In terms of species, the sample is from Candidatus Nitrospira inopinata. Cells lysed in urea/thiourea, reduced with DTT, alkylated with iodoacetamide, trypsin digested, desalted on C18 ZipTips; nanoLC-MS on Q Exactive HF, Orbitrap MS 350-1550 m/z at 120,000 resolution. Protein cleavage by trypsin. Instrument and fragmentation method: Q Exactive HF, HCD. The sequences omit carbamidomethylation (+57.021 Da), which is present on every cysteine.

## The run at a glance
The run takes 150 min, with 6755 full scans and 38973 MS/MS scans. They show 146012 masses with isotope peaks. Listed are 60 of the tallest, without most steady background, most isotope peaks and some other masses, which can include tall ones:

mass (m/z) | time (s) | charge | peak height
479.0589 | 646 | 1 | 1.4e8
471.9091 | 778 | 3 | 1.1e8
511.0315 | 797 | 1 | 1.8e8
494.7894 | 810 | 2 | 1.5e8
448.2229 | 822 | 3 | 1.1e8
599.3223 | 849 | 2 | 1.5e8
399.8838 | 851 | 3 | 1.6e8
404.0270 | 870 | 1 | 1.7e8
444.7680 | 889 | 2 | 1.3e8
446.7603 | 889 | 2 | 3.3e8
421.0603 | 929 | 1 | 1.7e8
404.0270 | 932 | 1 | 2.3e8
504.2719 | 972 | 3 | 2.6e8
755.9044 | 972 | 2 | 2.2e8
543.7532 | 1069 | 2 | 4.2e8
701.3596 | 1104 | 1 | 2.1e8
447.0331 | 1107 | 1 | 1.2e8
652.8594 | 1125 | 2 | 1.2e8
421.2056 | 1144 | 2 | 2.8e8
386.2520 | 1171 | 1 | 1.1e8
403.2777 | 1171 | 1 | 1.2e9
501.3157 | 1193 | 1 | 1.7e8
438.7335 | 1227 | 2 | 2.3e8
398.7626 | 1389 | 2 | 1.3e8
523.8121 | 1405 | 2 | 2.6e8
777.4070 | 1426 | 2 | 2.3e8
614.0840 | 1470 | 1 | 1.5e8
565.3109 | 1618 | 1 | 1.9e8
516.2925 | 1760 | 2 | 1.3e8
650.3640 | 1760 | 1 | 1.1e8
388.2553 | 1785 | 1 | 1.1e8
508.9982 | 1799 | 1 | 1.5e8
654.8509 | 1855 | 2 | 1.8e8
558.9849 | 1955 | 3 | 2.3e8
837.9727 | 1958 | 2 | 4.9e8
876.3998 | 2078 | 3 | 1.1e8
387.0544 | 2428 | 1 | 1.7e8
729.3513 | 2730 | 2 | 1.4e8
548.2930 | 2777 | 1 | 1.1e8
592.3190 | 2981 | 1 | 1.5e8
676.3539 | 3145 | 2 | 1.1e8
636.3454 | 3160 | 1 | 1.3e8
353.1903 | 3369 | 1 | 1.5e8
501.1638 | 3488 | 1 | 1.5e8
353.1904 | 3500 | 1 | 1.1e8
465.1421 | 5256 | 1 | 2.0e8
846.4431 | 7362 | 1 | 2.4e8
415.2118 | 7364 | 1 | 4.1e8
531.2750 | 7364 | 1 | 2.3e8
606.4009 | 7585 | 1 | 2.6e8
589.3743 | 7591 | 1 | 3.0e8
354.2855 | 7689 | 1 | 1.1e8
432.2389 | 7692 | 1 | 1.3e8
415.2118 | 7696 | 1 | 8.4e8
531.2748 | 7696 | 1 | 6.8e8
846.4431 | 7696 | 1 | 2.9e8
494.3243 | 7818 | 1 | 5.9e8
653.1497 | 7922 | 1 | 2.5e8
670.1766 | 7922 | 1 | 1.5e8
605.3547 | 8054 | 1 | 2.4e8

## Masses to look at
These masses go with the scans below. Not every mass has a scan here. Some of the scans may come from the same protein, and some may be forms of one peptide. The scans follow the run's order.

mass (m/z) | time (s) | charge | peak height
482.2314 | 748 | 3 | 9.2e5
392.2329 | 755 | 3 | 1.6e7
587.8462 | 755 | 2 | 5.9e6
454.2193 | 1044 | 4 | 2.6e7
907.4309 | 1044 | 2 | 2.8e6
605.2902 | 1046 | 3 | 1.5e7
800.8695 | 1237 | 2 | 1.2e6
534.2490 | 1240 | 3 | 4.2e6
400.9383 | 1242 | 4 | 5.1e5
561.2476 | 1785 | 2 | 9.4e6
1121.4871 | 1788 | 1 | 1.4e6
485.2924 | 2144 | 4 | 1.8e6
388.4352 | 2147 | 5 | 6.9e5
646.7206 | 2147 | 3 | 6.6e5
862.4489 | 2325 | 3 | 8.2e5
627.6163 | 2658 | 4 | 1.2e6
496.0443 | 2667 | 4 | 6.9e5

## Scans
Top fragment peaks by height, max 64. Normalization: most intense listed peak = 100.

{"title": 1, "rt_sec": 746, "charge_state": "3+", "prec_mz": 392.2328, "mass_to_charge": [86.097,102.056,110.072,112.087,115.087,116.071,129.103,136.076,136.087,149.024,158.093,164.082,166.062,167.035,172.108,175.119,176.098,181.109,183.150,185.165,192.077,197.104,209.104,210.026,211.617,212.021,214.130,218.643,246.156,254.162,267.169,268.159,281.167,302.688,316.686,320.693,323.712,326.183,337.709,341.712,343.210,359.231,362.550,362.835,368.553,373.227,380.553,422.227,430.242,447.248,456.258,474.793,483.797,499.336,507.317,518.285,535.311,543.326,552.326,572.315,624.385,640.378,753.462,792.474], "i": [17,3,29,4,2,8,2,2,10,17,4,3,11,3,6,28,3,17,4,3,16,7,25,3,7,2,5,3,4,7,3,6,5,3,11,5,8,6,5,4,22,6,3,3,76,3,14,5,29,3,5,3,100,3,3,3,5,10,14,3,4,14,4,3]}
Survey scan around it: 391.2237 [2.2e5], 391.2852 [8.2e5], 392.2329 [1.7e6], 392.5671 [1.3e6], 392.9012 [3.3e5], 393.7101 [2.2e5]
Possible identities:
* AHGRIPLSPAR - 99%
From: Serine protease (NITINOP_1488, A0A0S4KRT8, Candidatus Nitrospira)
What each peak is: 175.119 is y1 | 246.156 is y2 | 343.210 is y3 | 172.108 is y3++ | 430.242 is y4 | 543.326 is y5 | 640.378 is y6 | 320.693 is y6++ | 753.462 is y7 | 483.797 is y9++ | 552.326 is y10++ | 368.553 is y10+++ | 209.104 is b2 | 422.227 is b4 | 211.617 is b4++ | 535.311 is b5 | 268.159 is b5++ | 316.686 is b6++ | 373.227 is b7++ | 158.093 is y1-NH3 | 326.183 is y3-NH3 | 474.793 is y9-H2O++ | 518.285 is b5-NH3 | 181.109 is a2 | 507.317 is a5 | 214.130 is internal-GR | 86.097 is imm. L/I | 110.072 is imm. H | 112.087 is imm. R-NH3

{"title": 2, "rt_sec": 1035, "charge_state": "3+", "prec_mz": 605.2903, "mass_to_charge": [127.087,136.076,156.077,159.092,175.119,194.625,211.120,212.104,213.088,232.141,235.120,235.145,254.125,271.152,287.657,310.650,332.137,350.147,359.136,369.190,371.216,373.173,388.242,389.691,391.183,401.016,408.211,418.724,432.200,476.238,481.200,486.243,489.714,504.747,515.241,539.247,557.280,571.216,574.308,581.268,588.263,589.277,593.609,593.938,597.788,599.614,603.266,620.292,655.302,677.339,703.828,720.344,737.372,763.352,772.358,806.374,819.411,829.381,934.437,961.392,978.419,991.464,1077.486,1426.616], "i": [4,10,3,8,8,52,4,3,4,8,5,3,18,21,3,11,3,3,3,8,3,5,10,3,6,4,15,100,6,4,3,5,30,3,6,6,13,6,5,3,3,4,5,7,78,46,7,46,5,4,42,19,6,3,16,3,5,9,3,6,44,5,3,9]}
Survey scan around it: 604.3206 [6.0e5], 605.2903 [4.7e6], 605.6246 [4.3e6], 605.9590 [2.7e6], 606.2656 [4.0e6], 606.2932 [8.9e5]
Possible identities:
* NRHPDWGDVYADRGR - 99%
From: Serine protease (NITINOP_1488, A0A0S4KRT8, Candidatus Nitrospira)
What each peak is: 175.119 is y1 | 232.141 is y2 | 388.242 is y3 | 194.625 is y3++ | 574.308 is y5 | 287.657 is y5++ | 737.372 is y6 | 369.190 is y6++ | 418.724 is y7++ | 476.238 is y8++ | 504.747 is y9++ | 597.788 is y10++ | 655.302 is y11++ | 703.828 is y12++ | 772.358 is y13++ | 515.241 is y13+++ | 271.152 is b2 | 408.211 is b3 | 620.292 is b5 | 310.650 is b5++ | 806.374 is b6 | 432.200 is b7++ | 978.419 is b8 | 489.714 is b8++ | 1077.486 is b9 | 539.247 is b9++ | 1426.616 is b12 | 371.216 is y3-NH3 | 486.243 is y4-NH3 | 557.280 is y5-NH3 | 720.344 is y6-NH3 | 819.411 is y7-NH3 | 934.437 is y8-NH3 | 991.464 is y9-NH3 | 589.277 is y10-NH3++ | 763.352 is y13-H2O++ | 254.125 is b2-NH3 | 391.183 is b3-NH3 | 603.266 is b5-NH3 | 961.392 is b8-NH3 | 481.200 is b8-NH3++ | 599.614 is precursor-NH3+++ | 213.088 is internal-PD | 235.120 is internal-HP | 350.147 is internal-HPD | 359.136 is internal-DWG | 571.216 is internal-PDWGD | 136.076 is imm. Y | 159.092 is imm. W

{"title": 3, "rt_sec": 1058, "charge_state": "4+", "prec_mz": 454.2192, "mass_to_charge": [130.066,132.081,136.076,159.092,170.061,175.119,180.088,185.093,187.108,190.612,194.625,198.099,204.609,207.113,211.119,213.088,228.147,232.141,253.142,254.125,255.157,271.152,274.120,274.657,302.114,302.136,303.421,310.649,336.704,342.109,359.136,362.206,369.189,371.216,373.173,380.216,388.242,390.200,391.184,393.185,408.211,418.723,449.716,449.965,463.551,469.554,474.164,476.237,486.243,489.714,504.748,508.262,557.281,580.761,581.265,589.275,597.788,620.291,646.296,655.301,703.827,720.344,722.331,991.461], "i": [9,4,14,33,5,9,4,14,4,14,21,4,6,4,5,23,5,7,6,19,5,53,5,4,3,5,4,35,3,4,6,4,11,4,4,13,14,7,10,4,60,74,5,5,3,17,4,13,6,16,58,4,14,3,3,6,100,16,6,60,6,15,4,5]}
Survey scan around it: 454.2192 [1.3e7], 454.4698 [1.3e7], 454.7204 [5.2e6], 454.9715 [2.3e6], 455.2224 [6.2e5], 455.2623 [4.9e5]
The same neutral mass as scan 2, in a different charge state and at about the same time. Shared peaks include that scan's y3++, y6++, y7++, y8++, y9++, y10++, y11++ and y12++.
Possible identities:
* NRHPDWGDVYADRGR - 99%
From: Serine protease (NITINOP_1488, A0A0S4KRT8, Candidatus Nitrospira)
What each peak is: 175.119 is y1 | 232.141 is y2 | 388.242 is y3 | 194.625 is y3++ | 369.189 is y6++ | 418.723 is y7++ | 476.237 is y8++ | 504.748 is y9++ | 597.788 is y10++ | 655.301 is y11++ | 703.827 is y12++ | 469.554 is y12+++ | 271.152 is b2 | 408.211 is b3 | 204.609 is b3++ | 620.291 is b5 | 310.649 is b5++ | 489.714 is b8++ | 371.216 is y3-NH3 | 486.243 is y4-NH3 | 557.281 is y5-NH3 | 720.344 is y6-NH3 | 991.461 is y9-NH3 | 589.275 is y10-NH3++ | 646.296 is y11-H2O++ | 253.142 is b2-H2O | 254.125 is b2-NH3 | 390.200 is b3-H2O | 391.184 is b3-NH3 | 302.136 is b5-NH3++ | 380.216 is a3 | 449.716 is precursor-H2O++++ | 449.965 is precursor-NH3++++ | 185.093 is internal-PD-CO | 213.088 is internal-PD | 274.120 is internal-DW-CO | 302.114 is internal-DW | 359.136 is internal-DWG | 474.164 is internal-DWGD | 136.076 is imm. Y | 159.092 is imm. W

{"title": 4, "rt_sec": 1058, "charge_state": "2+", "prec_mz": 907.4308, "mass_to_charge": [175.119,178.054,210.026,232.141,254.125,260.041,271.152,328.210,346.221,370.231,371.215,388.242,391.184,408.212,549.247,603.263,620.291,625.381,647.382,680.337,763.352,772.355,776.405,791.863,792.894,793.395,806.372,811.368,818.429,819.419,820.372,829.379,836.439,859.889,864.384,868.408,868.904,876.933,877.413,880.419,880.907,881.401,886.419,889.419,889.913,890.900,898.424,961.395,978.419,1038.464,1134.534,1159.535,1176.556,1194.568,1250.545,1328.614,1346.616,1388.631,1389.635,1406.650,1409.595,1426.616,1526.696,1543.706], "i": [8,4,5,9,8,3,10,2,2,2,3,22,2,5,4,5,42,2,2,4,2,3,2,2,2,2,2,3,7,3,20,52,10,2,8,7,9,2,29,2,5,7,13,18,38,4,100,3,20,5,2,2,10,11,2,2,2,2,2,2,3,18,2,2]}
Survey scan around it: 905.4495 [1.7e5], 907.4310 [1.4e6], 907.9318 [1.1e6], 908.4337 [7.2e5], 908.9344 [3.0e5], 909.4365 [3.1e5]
Same neutral mass as scan 3, in a different charge state and at about the same time. Recurring here: scan 3's b2, b3, b5, y1, y2 and y3.
Possible identities:
* NRHPDWGDVYADRGR - 99%
From: Serine protease (NITINOP_1488, A0A0S4KRT8, Candidatus Nitrospira)
What each peak is: 175.119 is y1 | 232.141 is y2 | 388.242 is y3 | 836.439 is y7 | 1194.568 is y10 | 1406.650 is y12 | 1543.706 is y13 | 772.355 is y13++ | 271.152 is b2 | 408.212 is b3 | 620.291 is b5 | 806.372 is b6 | 978.419 is b8 | 1426.616 is b12 | 791.863 is b13++ | 820.372 is b14++ | 370.231 is y3-H2O | 371.215 is y3-NH3 | 818.429 is y7-H2O | 819.419 is y7-NH3 | 1176.556 is y10-H2O | 1388.631 is y12-H2O | 763.352 is y13-H2O++ | 254.125 is b2-NH3 | 391.184 is b3-NH3 | 603.263 is b5-NH3 | 961.395 is b8-NH3 | 1409.595 is b12-NH3 | 811.368 is b14-H2O++ | 898.424 is precursor-H2O++ | 1389.635 is y12-H2O iso1

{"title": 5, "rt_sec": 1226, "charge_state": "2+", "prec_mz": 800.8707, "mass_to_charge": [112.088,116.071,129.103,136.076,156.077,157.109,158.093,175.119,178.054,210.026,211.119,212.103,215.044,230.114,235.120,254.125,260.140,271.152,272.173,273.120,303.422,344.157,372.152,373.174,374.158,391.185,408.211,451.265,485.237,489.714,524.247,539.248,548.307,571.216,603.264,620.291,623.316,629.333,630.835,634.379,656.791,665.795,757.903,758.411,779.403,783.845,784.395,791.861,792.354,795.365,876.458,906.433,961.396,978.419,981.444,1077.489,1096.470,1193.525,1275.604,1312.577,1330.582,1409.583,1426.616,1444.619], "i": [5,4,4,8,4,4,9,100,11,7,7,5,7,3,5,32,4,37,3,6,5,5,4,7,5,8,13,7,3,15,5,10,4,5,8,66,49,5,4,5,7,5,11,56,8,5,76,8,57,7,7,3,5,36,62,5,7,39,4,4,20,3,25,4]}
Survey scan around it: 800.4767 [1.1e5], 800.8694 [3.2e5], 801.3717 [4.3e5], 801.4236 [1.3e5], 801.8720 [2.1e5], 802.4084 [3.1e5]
Compared with scan 4, the neutral mass is about 213.12 Da lighter. Shared peaks include that scan's b2, b3, b5, b8, b12 and y1. Moved by the same mass, divided by the ion's charge: scan 4's y7 to 623.316 (y5 here), y10 to 981.444 (y8 here), y12 to 1193.525 (y10 here), y13 to 1330.582 (y11 here), y13++ to 665.795 (y11++ here).
Possible identities:
* NRHPDWGDVYADR - 99%
From: Serine protease (NITINOP_1488, A0A0S4KRT8, Candidatus Nitrospira)
What each peak is: 175.119 is y1 | 524.247 is y4 | 623.316 is y5 | 795.365 is y7 | 981.444 is y8 | 1096.470 is y9 | 1193.525 is y10 | 1330.582 is y11 | 665.795 is y11++ | 271.152 is b2 | 408.211 is b3 | 620.291 is b5 | 978.419 is b8 | 489.714 is b8++ | 1077.489 is b9 | 539.248 is b9++ | 1426.616 is b12 | 157.109 is y1-H2O | 158.093 is y1-NH3 | 273.120 is y2-NH3 | 344.157 is y3-NH3 | 1312.577 is y11-H2O | 656.791 is y11-H2O++ | 254.125 is b2-NH3 | 391.185 is b3-NH3 | 603.264 is b5-NH3 | 961.396 is b8-NH3 | 1409.583 is b12-NH3 | 791.861 is precursor-H2O++ | 792.354 is precursor-NH3++ | 235.120 is internal-HP | 571.216 is internal-PDWGD | 112.088 is imm. R-NH3 | 136.076 is imm. Y

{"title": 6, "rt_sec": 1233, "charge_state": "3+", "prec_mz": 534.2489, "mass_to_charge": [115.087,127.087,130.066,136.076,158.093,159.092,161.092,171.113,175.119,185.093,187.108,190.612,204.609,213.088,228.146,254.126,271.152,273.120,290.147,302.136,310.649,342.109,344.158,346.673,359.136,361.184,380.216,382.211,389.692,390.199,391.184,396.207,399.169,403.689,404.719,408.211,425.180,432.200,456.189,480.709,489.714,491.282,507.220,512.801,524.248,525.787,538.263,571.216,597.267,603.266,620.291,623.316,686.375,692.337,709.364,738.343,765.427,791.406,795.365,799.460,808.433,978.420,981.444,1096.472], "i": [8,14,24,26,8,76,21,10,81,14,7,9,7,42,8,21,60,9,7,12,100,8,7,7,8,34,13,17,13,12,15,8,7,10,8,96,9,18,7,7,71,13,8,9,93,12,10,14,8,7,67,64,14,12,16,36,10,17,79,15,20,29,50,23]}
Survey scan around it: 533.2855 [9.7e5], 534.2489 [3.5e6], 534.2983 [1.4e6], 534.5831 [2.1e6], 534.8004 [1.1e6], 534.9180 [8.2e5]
Same neutral mass as scan 5, at another charge and at about the same time. Recurring here: that scan's b8, b8++, y1, y4, y5, y7, y8 and y9.
Possible identities:
* NRHPDWGDVYADR - 99%
From: Serine protease (NITINOP_1488, A0A0S4KRT8, Candidatus Nitrospira)
What each peak is: 175.119 is y1 | 290.147 is y2 | 361.184 is y3 | 524.248 is y4 | 623.316 is y5 | 738.343 is y6 | 795.365 is y7 | 981.444 is y8 | 1096.472 is y9 | 597.267 is y10++ | 271.152 is b2 | 408.211 is b3 | 204.609 is b3++ | 620.291 is b5 | 310.649 is b5++ | 403.689 is b6++ | 432.200 is b7++ | 978.420 is b8 | 489.714 is b8++ | 158.093 is y1-NH3 | 273.120 is y2-NH3 | 344.158 is y3-NH3 | 507.220 is y4-NH3 | 254.126 is b2-NH3 | 390.199 is b3-H2O | 391.184 is b3-NH3 | 603.266 is b5-NH3 | 302.136 is b5-NH3++ | 480.709 is b8-H2O++ | 380.216 is a3 | 185.093 is internal-PD-CO | 213.088 is internal-PD | 359.136 is internal-DWG | 399.169 is internal-PDW | 456.189 is internal-PDWG | 571.216 is internal-PDWGD | 136.076 is imm. Y | 159.092 is imm. W

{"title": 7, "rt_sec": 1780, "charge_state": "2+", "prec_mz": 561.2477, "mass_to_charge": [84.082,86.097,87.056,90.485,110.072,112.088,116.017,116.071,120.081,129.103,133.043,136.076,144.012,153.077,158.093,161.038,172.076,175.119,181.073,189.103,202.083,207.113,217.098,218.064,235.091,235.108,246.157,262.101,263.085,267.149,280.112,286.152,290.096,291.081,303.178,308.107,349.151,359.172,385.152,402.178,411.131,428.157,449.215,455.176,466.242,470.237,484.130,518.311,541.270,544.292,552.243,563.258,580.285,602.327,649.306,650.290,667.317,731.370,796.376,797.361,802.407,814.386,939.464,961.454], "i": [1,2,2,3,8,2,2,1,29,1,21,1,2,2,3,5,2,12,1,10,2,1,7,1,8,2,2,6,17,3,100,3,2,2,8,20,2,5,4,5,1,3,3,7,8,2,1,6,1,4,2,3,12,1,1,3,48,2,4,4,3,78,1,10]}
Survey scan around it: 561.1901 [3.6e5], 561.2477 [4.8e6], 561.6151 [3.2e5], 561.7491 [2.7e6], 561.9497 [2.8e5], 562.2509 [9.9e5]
Possible identities:
* CFFSNYGAR - 99%
From: Serine protease (NITINOP_1488, A0A0S4KRT8, Candidatus Nitrospira)
What each peak is: 175.119 is y1 | 246.157 is y2 | 303.178 is y3 | 466.242 is y4 | 580.285 is y5 | 667.317 is y6 | 814.386 is y7 | 961.454 is y8 | 308.107 is b2 | 455.176 is b3 | 158.093 is y1-NH3 | 286.152 is y3-NH3 | 449.215 is y4-NH3 | 563.258 is y5-NH3 | 649.306 is y6-H2O | 650.290 is y6-NH3 | 796.376 is y7-H2O | 797.361 is y7-NH3 | 290.096 is b2-H2O | 133.043 is a1 | 280.112 is a2 | 552.243 is precursor-H2O++ | 202.083 is internal-SN | 207.113 is internal-FS-CO | 217.098 is internal-FS-H2O | 235.108 is internal-FS | 349.151 is internal-FSN | 87.056 is imm. N | 112.088 is imm. R-NH3 | 120.081 is imm. F | 136.076 is imm. Y

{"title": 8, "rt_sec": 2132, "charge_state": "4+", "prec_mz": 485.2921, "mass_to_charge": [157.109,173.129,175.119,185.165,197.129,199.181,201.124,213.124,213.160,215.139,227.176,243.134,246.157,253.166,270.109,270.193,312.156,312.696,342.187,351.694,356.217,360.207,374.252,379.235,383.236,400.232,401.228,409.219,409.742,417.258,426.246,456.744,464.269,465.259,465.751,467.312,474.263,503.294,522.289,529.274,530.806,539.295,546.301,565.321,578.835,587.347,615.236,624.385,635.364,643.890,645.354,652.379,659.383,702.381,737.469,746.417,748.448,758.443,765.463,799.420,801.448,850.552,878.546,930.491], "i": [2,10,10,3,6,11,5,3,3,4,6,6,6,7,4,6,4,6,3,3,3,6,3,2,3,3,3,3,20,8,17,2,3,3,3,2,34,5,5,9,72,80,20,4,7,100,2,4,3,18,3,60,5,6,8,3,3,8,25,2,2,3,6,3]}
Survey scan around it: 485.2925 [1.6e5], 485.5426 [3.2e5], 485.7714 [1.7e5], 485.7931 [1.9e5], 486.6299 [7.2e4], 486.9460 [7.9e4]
Possible identities:
* LRPGDIILLEVHRPGPR - 99%
From: Serine protease (NITINOP_1488, A0A0S4KRT8, Candidatus Nitrospira)
What each peak is: 175.119 is y1 | 426.246 is y4 | 360.207 is y6++ | 409.742 is y7++ | 474.263 is y8++ | 530.806 is y9++ | 587.347 is y10++ | 643.890 is y11++ | 270.193 is b2 | 539.295 is b5 | 652.379 is b6 | 765.463 is b7 | 383.236 is b7++ | 878.546 is b8 | 157.109 is y1-H2O | 409.219 is y4-NH3 | 565.321 is y5-NH3 | 702.381 is y6-NH3 | 351.694 is y6-NH3++ | 801.448 is y7-NH3 | 401.228 is y7-NH3++ | 930.491 is y8-NH3 | 465.259 is y8-H2O++ | 465.751 is y8-NH3++ | 522.289 is y9-NH3++ | 578.835 is y10-NH3++ | 253.166 is b2-NH3 | 624.385 is a6 | 737.469 is a7 | 850.552 is a8 | 199.181 is internal-II-CO | 215.139 is internal-LE-CO | 227.176 is internal-II | 243.134 is internal-LE | 270.109 is internal-PGD | 356.217 is internal-LLE

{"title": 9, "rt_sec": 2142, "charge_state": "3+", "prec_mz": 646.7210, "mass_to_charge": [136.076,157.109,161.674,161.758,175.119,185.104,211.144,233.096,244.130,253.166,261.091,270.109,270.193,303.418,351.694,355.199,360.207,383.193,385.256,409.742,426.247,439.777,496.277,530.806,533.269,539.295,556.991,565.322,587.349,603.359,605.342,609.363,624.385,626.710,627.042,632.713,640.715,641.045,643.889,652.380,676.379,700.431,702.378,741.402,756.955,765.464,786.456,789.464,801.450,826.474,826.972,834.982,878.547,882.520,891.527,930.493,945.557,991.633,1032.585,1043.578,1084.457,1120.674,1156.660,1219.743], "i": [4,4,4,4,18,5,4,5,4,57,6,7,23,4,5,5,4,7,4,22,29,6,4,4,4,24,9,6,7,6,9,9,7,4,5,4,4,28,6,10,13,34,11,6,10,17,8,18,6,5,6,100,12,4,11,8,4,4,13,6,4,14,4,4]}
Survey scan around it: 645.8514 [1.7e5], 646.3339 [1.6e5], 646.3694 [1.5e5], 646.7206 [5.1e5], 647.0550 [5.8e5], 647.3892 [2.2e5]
Same neutral mass as scan 8, in a different charge state and at about the same time. Shared peaks include that scan's b8, y1, y4, y6++, y7++, y9++, y10++ and y11++.
Possible identities:
* LRPGDIILLEVHRPGPR - 99%
From: Serine protease (NITINOP_1488, A0A0S4KRT8, Candidatus Nitrospira)
What each peak is: 175.119 is y1 | 426.247 is y4 | 360.207 is y6++ | 409.742 is y7++ | 530.806 is y9++ | 587.349 is y10++ | 643.889 is y11++ | 700.431 is y12++ | 786.456 is y14++ | 834.982 is y15++ | 556.991 is y15+++ | 270.193 is b2 | 539.295 is b5 | 652.380 is b6 | 765.464 is b7 | 878.547 is b8 | 439.777 is b8++ | 991.633 is b9 | 1120.674 is b10 | 1219.743 is b11 | 756.955 is b13++ | 882.520 is b16++ | 157.109 is y1-H2O | 565.322 is y5-NH3 | 702.378 is y6-NH3 | 351.694 is y6-NH3++ | 801.450 is y7-NH3 | 930.493 is y8-NH3 | 1043.578 is y9-NH3 | 1156.660 is y10-NH3 | 826.474 is y15-NH3++ | 253.166 is b2-NH3 | 624.385 is a6 | 640.715 is precursor-H2O+++ | 641.045 is precursor-NH3+++ | 270.109 is internal-PGD | 383.193 is internal-PGDI | 496.277 is internal-PGDII | 609.363 is internal-PGDIIL | 826.972 is y15-NH3++ iso1

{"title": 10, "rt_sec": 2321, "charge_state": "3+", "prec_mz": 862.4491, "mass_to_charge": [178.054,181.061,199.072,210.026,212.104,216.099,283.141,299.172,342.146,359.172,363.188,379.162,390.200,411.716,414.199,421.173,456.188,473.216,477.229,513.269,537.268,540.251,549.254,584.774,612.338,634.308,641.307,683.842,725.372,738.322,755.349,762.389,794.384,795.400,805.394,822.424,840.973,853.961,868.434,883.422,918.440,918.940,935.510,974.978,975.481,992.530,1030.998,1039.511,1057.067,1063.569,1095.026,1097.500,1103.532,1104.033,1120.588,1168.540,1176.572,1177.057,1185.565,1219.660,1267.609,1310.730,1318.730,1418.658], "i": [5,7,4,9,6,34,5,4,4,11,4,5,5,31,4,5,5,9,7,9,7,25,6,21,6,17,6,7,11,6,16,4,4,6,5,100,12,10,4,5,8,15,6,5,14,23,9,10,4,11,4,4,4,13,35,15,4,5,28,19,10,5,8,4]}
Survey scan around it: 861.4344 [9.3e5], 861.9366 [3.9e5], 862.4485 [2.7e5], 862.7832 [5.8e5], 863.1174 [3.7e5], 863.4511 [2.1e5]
Possible identities:
* NPFNPANPTSGAVVVGAGLPPTGTHGR - 90%
* PNFNPANPTSGAVVVGAGLPPTGTHGR - 10%
From: Serine protease (NITINOP_1488, A0A0S4KRT8, Candidatus Nitrospira)
What each peak is, taking the likeliest candidate: 725.372 is y7 | 363.188 is y7++ | 822.424 is y8 | 411.716 is y8++ | 935.510 is y9 | 992.530 is y10 | 1063.569 is y11 | 1120.588 is y12 | 1219.660 is y13 | 1318.730 is y14 | 1057.067 is y23++ | 212.104 is b2 | 359.172 is b3 | 473.216 is b4 | 641.307 is b6 | 755.349 is b7 | 1097.500 is b11 | 1168.540 is b12 | 1267.609 is b13 | 805.394 is y8-NH3 | 342.146 is b3-NH3 | 456.188 is b4-NH3 | 738.322 is b7-NH3 | 216.099 is internal-SGA | 283.141 is internal-NPA | 299.172 is internal-GAGL | 414.199 is internal-PTSGA | 513.269 is internal-PTSGAV

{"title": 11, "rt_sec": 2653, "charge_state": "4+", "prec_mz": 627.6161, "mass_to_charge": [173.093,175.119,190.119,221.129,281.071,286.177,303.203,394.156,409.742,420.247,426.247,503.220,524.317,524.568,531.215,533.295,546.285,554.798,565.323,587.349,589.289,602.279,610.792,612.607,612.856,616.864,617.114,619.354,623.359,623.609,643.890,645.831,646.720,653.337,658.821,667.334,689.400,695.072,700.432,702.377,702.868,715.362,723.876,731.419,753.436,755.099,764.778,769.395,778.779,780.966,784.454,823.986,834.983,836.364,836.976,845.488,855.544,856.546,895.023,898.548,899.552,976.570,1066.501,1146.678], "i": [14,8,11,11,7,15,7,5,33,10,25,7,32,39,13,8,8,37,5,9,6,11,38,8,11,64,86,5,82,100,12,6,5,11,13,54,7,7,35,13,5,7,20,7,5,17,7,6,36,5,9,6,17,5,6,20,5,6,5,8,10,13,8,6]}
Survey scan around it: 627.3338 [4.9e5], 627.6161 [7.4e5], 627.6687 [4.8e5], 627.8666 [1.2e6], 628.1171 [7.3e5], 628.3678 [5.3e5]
Against scan 9, this peptide measures about 569.29 Da heavier. The peaks in common include scan 9's y1, y4, y7++, y10++, y11++, y12++ and y15++.
Possible identities:
* (carb)-IAADRLRPGDIILLEVHRPGPR - 55%
From: Serine protease (NITINOP_1488, A0A0S4KRT8, Candidatus Nitrospira), if the peptide is right
What each peak is: 175.119 is y1 | 426.247 is y4 | 409.742 is y7++ | 587.349 is y10++ | 643.890 is y11++ | 700.432 is y12++ | 834.983 is y15++ | 646.720 is y17+++ | 784.454 is y21+++ | 420.247 is b7++ | 554.798 is b10++ | 780.966 is b14++ | 845.488 is b15++ | 895.023 is b16++ | 565.323 is y5-NH3 | 702.377 is y6-NH3 | 546.285 is b10-NH3++ | 836.976 is b15-NH3++ | 623.359 is precursor-NH3++++ | 623.609 is precursor-NH3++++ iso1

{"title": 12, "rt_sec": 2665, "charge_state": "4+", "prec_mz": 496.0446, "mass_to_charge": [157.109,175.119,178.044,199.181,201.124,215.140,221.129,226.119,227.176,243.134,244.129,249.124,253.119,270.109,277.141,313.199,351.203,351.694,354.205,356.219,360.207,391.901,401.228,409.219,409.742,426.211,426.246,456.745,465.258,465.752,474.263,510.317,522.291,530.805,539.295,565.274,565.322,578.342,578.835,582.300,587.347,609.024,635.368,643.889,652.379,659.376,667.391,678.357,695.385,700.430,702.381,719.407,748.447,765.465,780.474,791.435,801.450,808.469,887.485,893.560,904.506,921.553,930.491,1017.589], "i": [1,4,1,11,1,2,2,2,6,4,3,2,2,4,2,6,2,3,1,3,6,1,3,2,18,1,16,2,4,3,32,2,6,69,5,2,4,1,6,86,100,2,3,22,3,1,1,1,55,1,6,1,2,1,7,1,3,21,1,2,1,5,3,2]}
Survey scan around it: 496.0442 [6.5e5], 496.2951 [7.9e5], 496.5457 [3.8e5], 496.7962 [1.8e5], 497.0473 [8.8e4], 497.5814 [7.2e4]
Relative to scan 9, this peptide measures about 43.01 Da heavier. Recurring here: that scan's y1, y4, y6++, y7++, y9++, y10++, y11++ and y12++. Moved by the same mass: that scan's b2 to 313.199, b5 to 582.300, b6 to 695.385, b7 to 808.469, b8 to 921.553.
Possible identities:
* (carb)-LRPGDIILLEVHRPGPR - 80%
From: Serine protease (NITINOP_1488, A0A0S4KRT8, Candidatus Nitrospira), if the peptide is right
What each peak is: 175.119 is y1 | 426.246 is y4 | 719.407 is y6 | 360.207 is y6++ | 409.742 is y7++ | 474.263 is y8++ | 530.805 is y9++ | 354.205 is y9+++ | 587.347 is y10++ | 391.901 is y10+++ | 643.889 is y11++ | 700.430 is y12++ | 609.024 is y16+++ | 313.199 is b2 | 582.300 is b5 | 695.385 is b6 | 808.469 is b7 | 921.553 is b8 | 157.109 is y1-H2O | 409.219 is y4-NH3 | 565.322 is y5-NH3 | 702.381 is y6-NH3 | 351.694 is y6-NH3++ | 801.450 is y7-NH3 | 401.228 is y7-NH3++ | 930.491 is y8-NH3 | 465.258 is y8-H2O++ | 465.752 is y8-NH3++ | 522.291 is y9-NH3++ | 578.342 is y10-H2O++ | 578.835 is y10-NH3++ | 565.274 is b5-NH3 | 678.357 is b6-NH3 | 791.435 is b7-NH3 | 667.391 is a6 | 780.474 is a7 | 893.560 is a8 | 199.181 is internal-II-CO | 215.140 is internal-LE-CO | 227.176 is internal-II | 243.134 is internal-LE | 270.109 is internal-PGD | 356.219 is internal-LLE | 426.211 is internal-RPGD

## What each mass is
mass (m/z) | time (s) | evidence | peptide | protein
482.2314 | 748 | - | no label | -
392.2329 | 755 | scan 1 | AHGRIPLSPAR | Serine protease (A0A0S4KRT8)
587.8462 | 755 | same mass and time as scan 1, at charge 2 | AHGRIPLSPAR | Serine protease (A0A0S4KRT8)
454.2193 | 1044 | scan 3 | NRHPDWGDVYADRGR | Serine protease (A0A0S4KRT8)
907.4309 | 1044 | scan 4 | NRHPDWGDVYADRGR | Serine protease (A0A0S4KRT8)
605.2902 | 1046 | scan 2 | NRHPDWGDVYADRGR | Serine protease (A0A0S4KRT8)
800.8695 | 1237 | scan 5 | NRHPDWGDVYADR | Serine protease (A0A0S4KRT8)
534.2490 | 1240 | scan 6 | NRHPDWGDVYADR | Serine protease (A0A0S4KRT8)
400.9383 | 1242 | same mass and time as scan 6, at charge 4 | NRHPDWGDVYADR | Serine protease (A0A0S4KRT8)
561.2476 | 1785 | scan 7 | CFFSNYGAR | Serine protease (A0A0S4KRT8)
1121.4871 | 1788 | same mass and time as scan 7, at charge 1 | CFFSNYGAR | Serine protease (A0A0S4KRT8)
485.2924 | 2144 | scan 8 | LRPGDIILLEVHRPGPR | Serine protease (A0A0S4KRT8)
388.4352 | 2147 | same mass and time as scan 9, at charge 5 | LRPGDIILLEVHRPGPR | Serine protease (A0A0S4KRT8)
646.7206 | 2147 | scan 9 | LRPGDIILLEVHRPGPR | Serine protease (A0A0S4KRT8)
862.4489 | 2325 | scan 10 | NPFNPANPTSGAVVVGAGLPPTGTHGR | Serine protease (A0A0S4KRT8)
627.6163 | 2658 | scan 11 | (carb)-IAADRLRPGDIILLEVHRPGPR (uncertain) | Serine protease (A0A0S4KRT8), if the peptide is right
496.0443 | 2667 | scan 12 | (carb)-LRPGDIILLEVHRPGPR (uncertain) | Serine protease (A0A0S4KRT8), if the peptide is right

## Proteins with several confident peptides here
- Scans 1, 2, 3, 4, 5, 6, 7, 8, 9 and 10: 6 peptides of Serine protease (NITINOP_1488, A0A0S4KRT8, Candidatus Nitrospira). These scans cover residues 268-284, 352-402 and 457-467 of its 611 residues. Scans 11 and 12 may belong here too.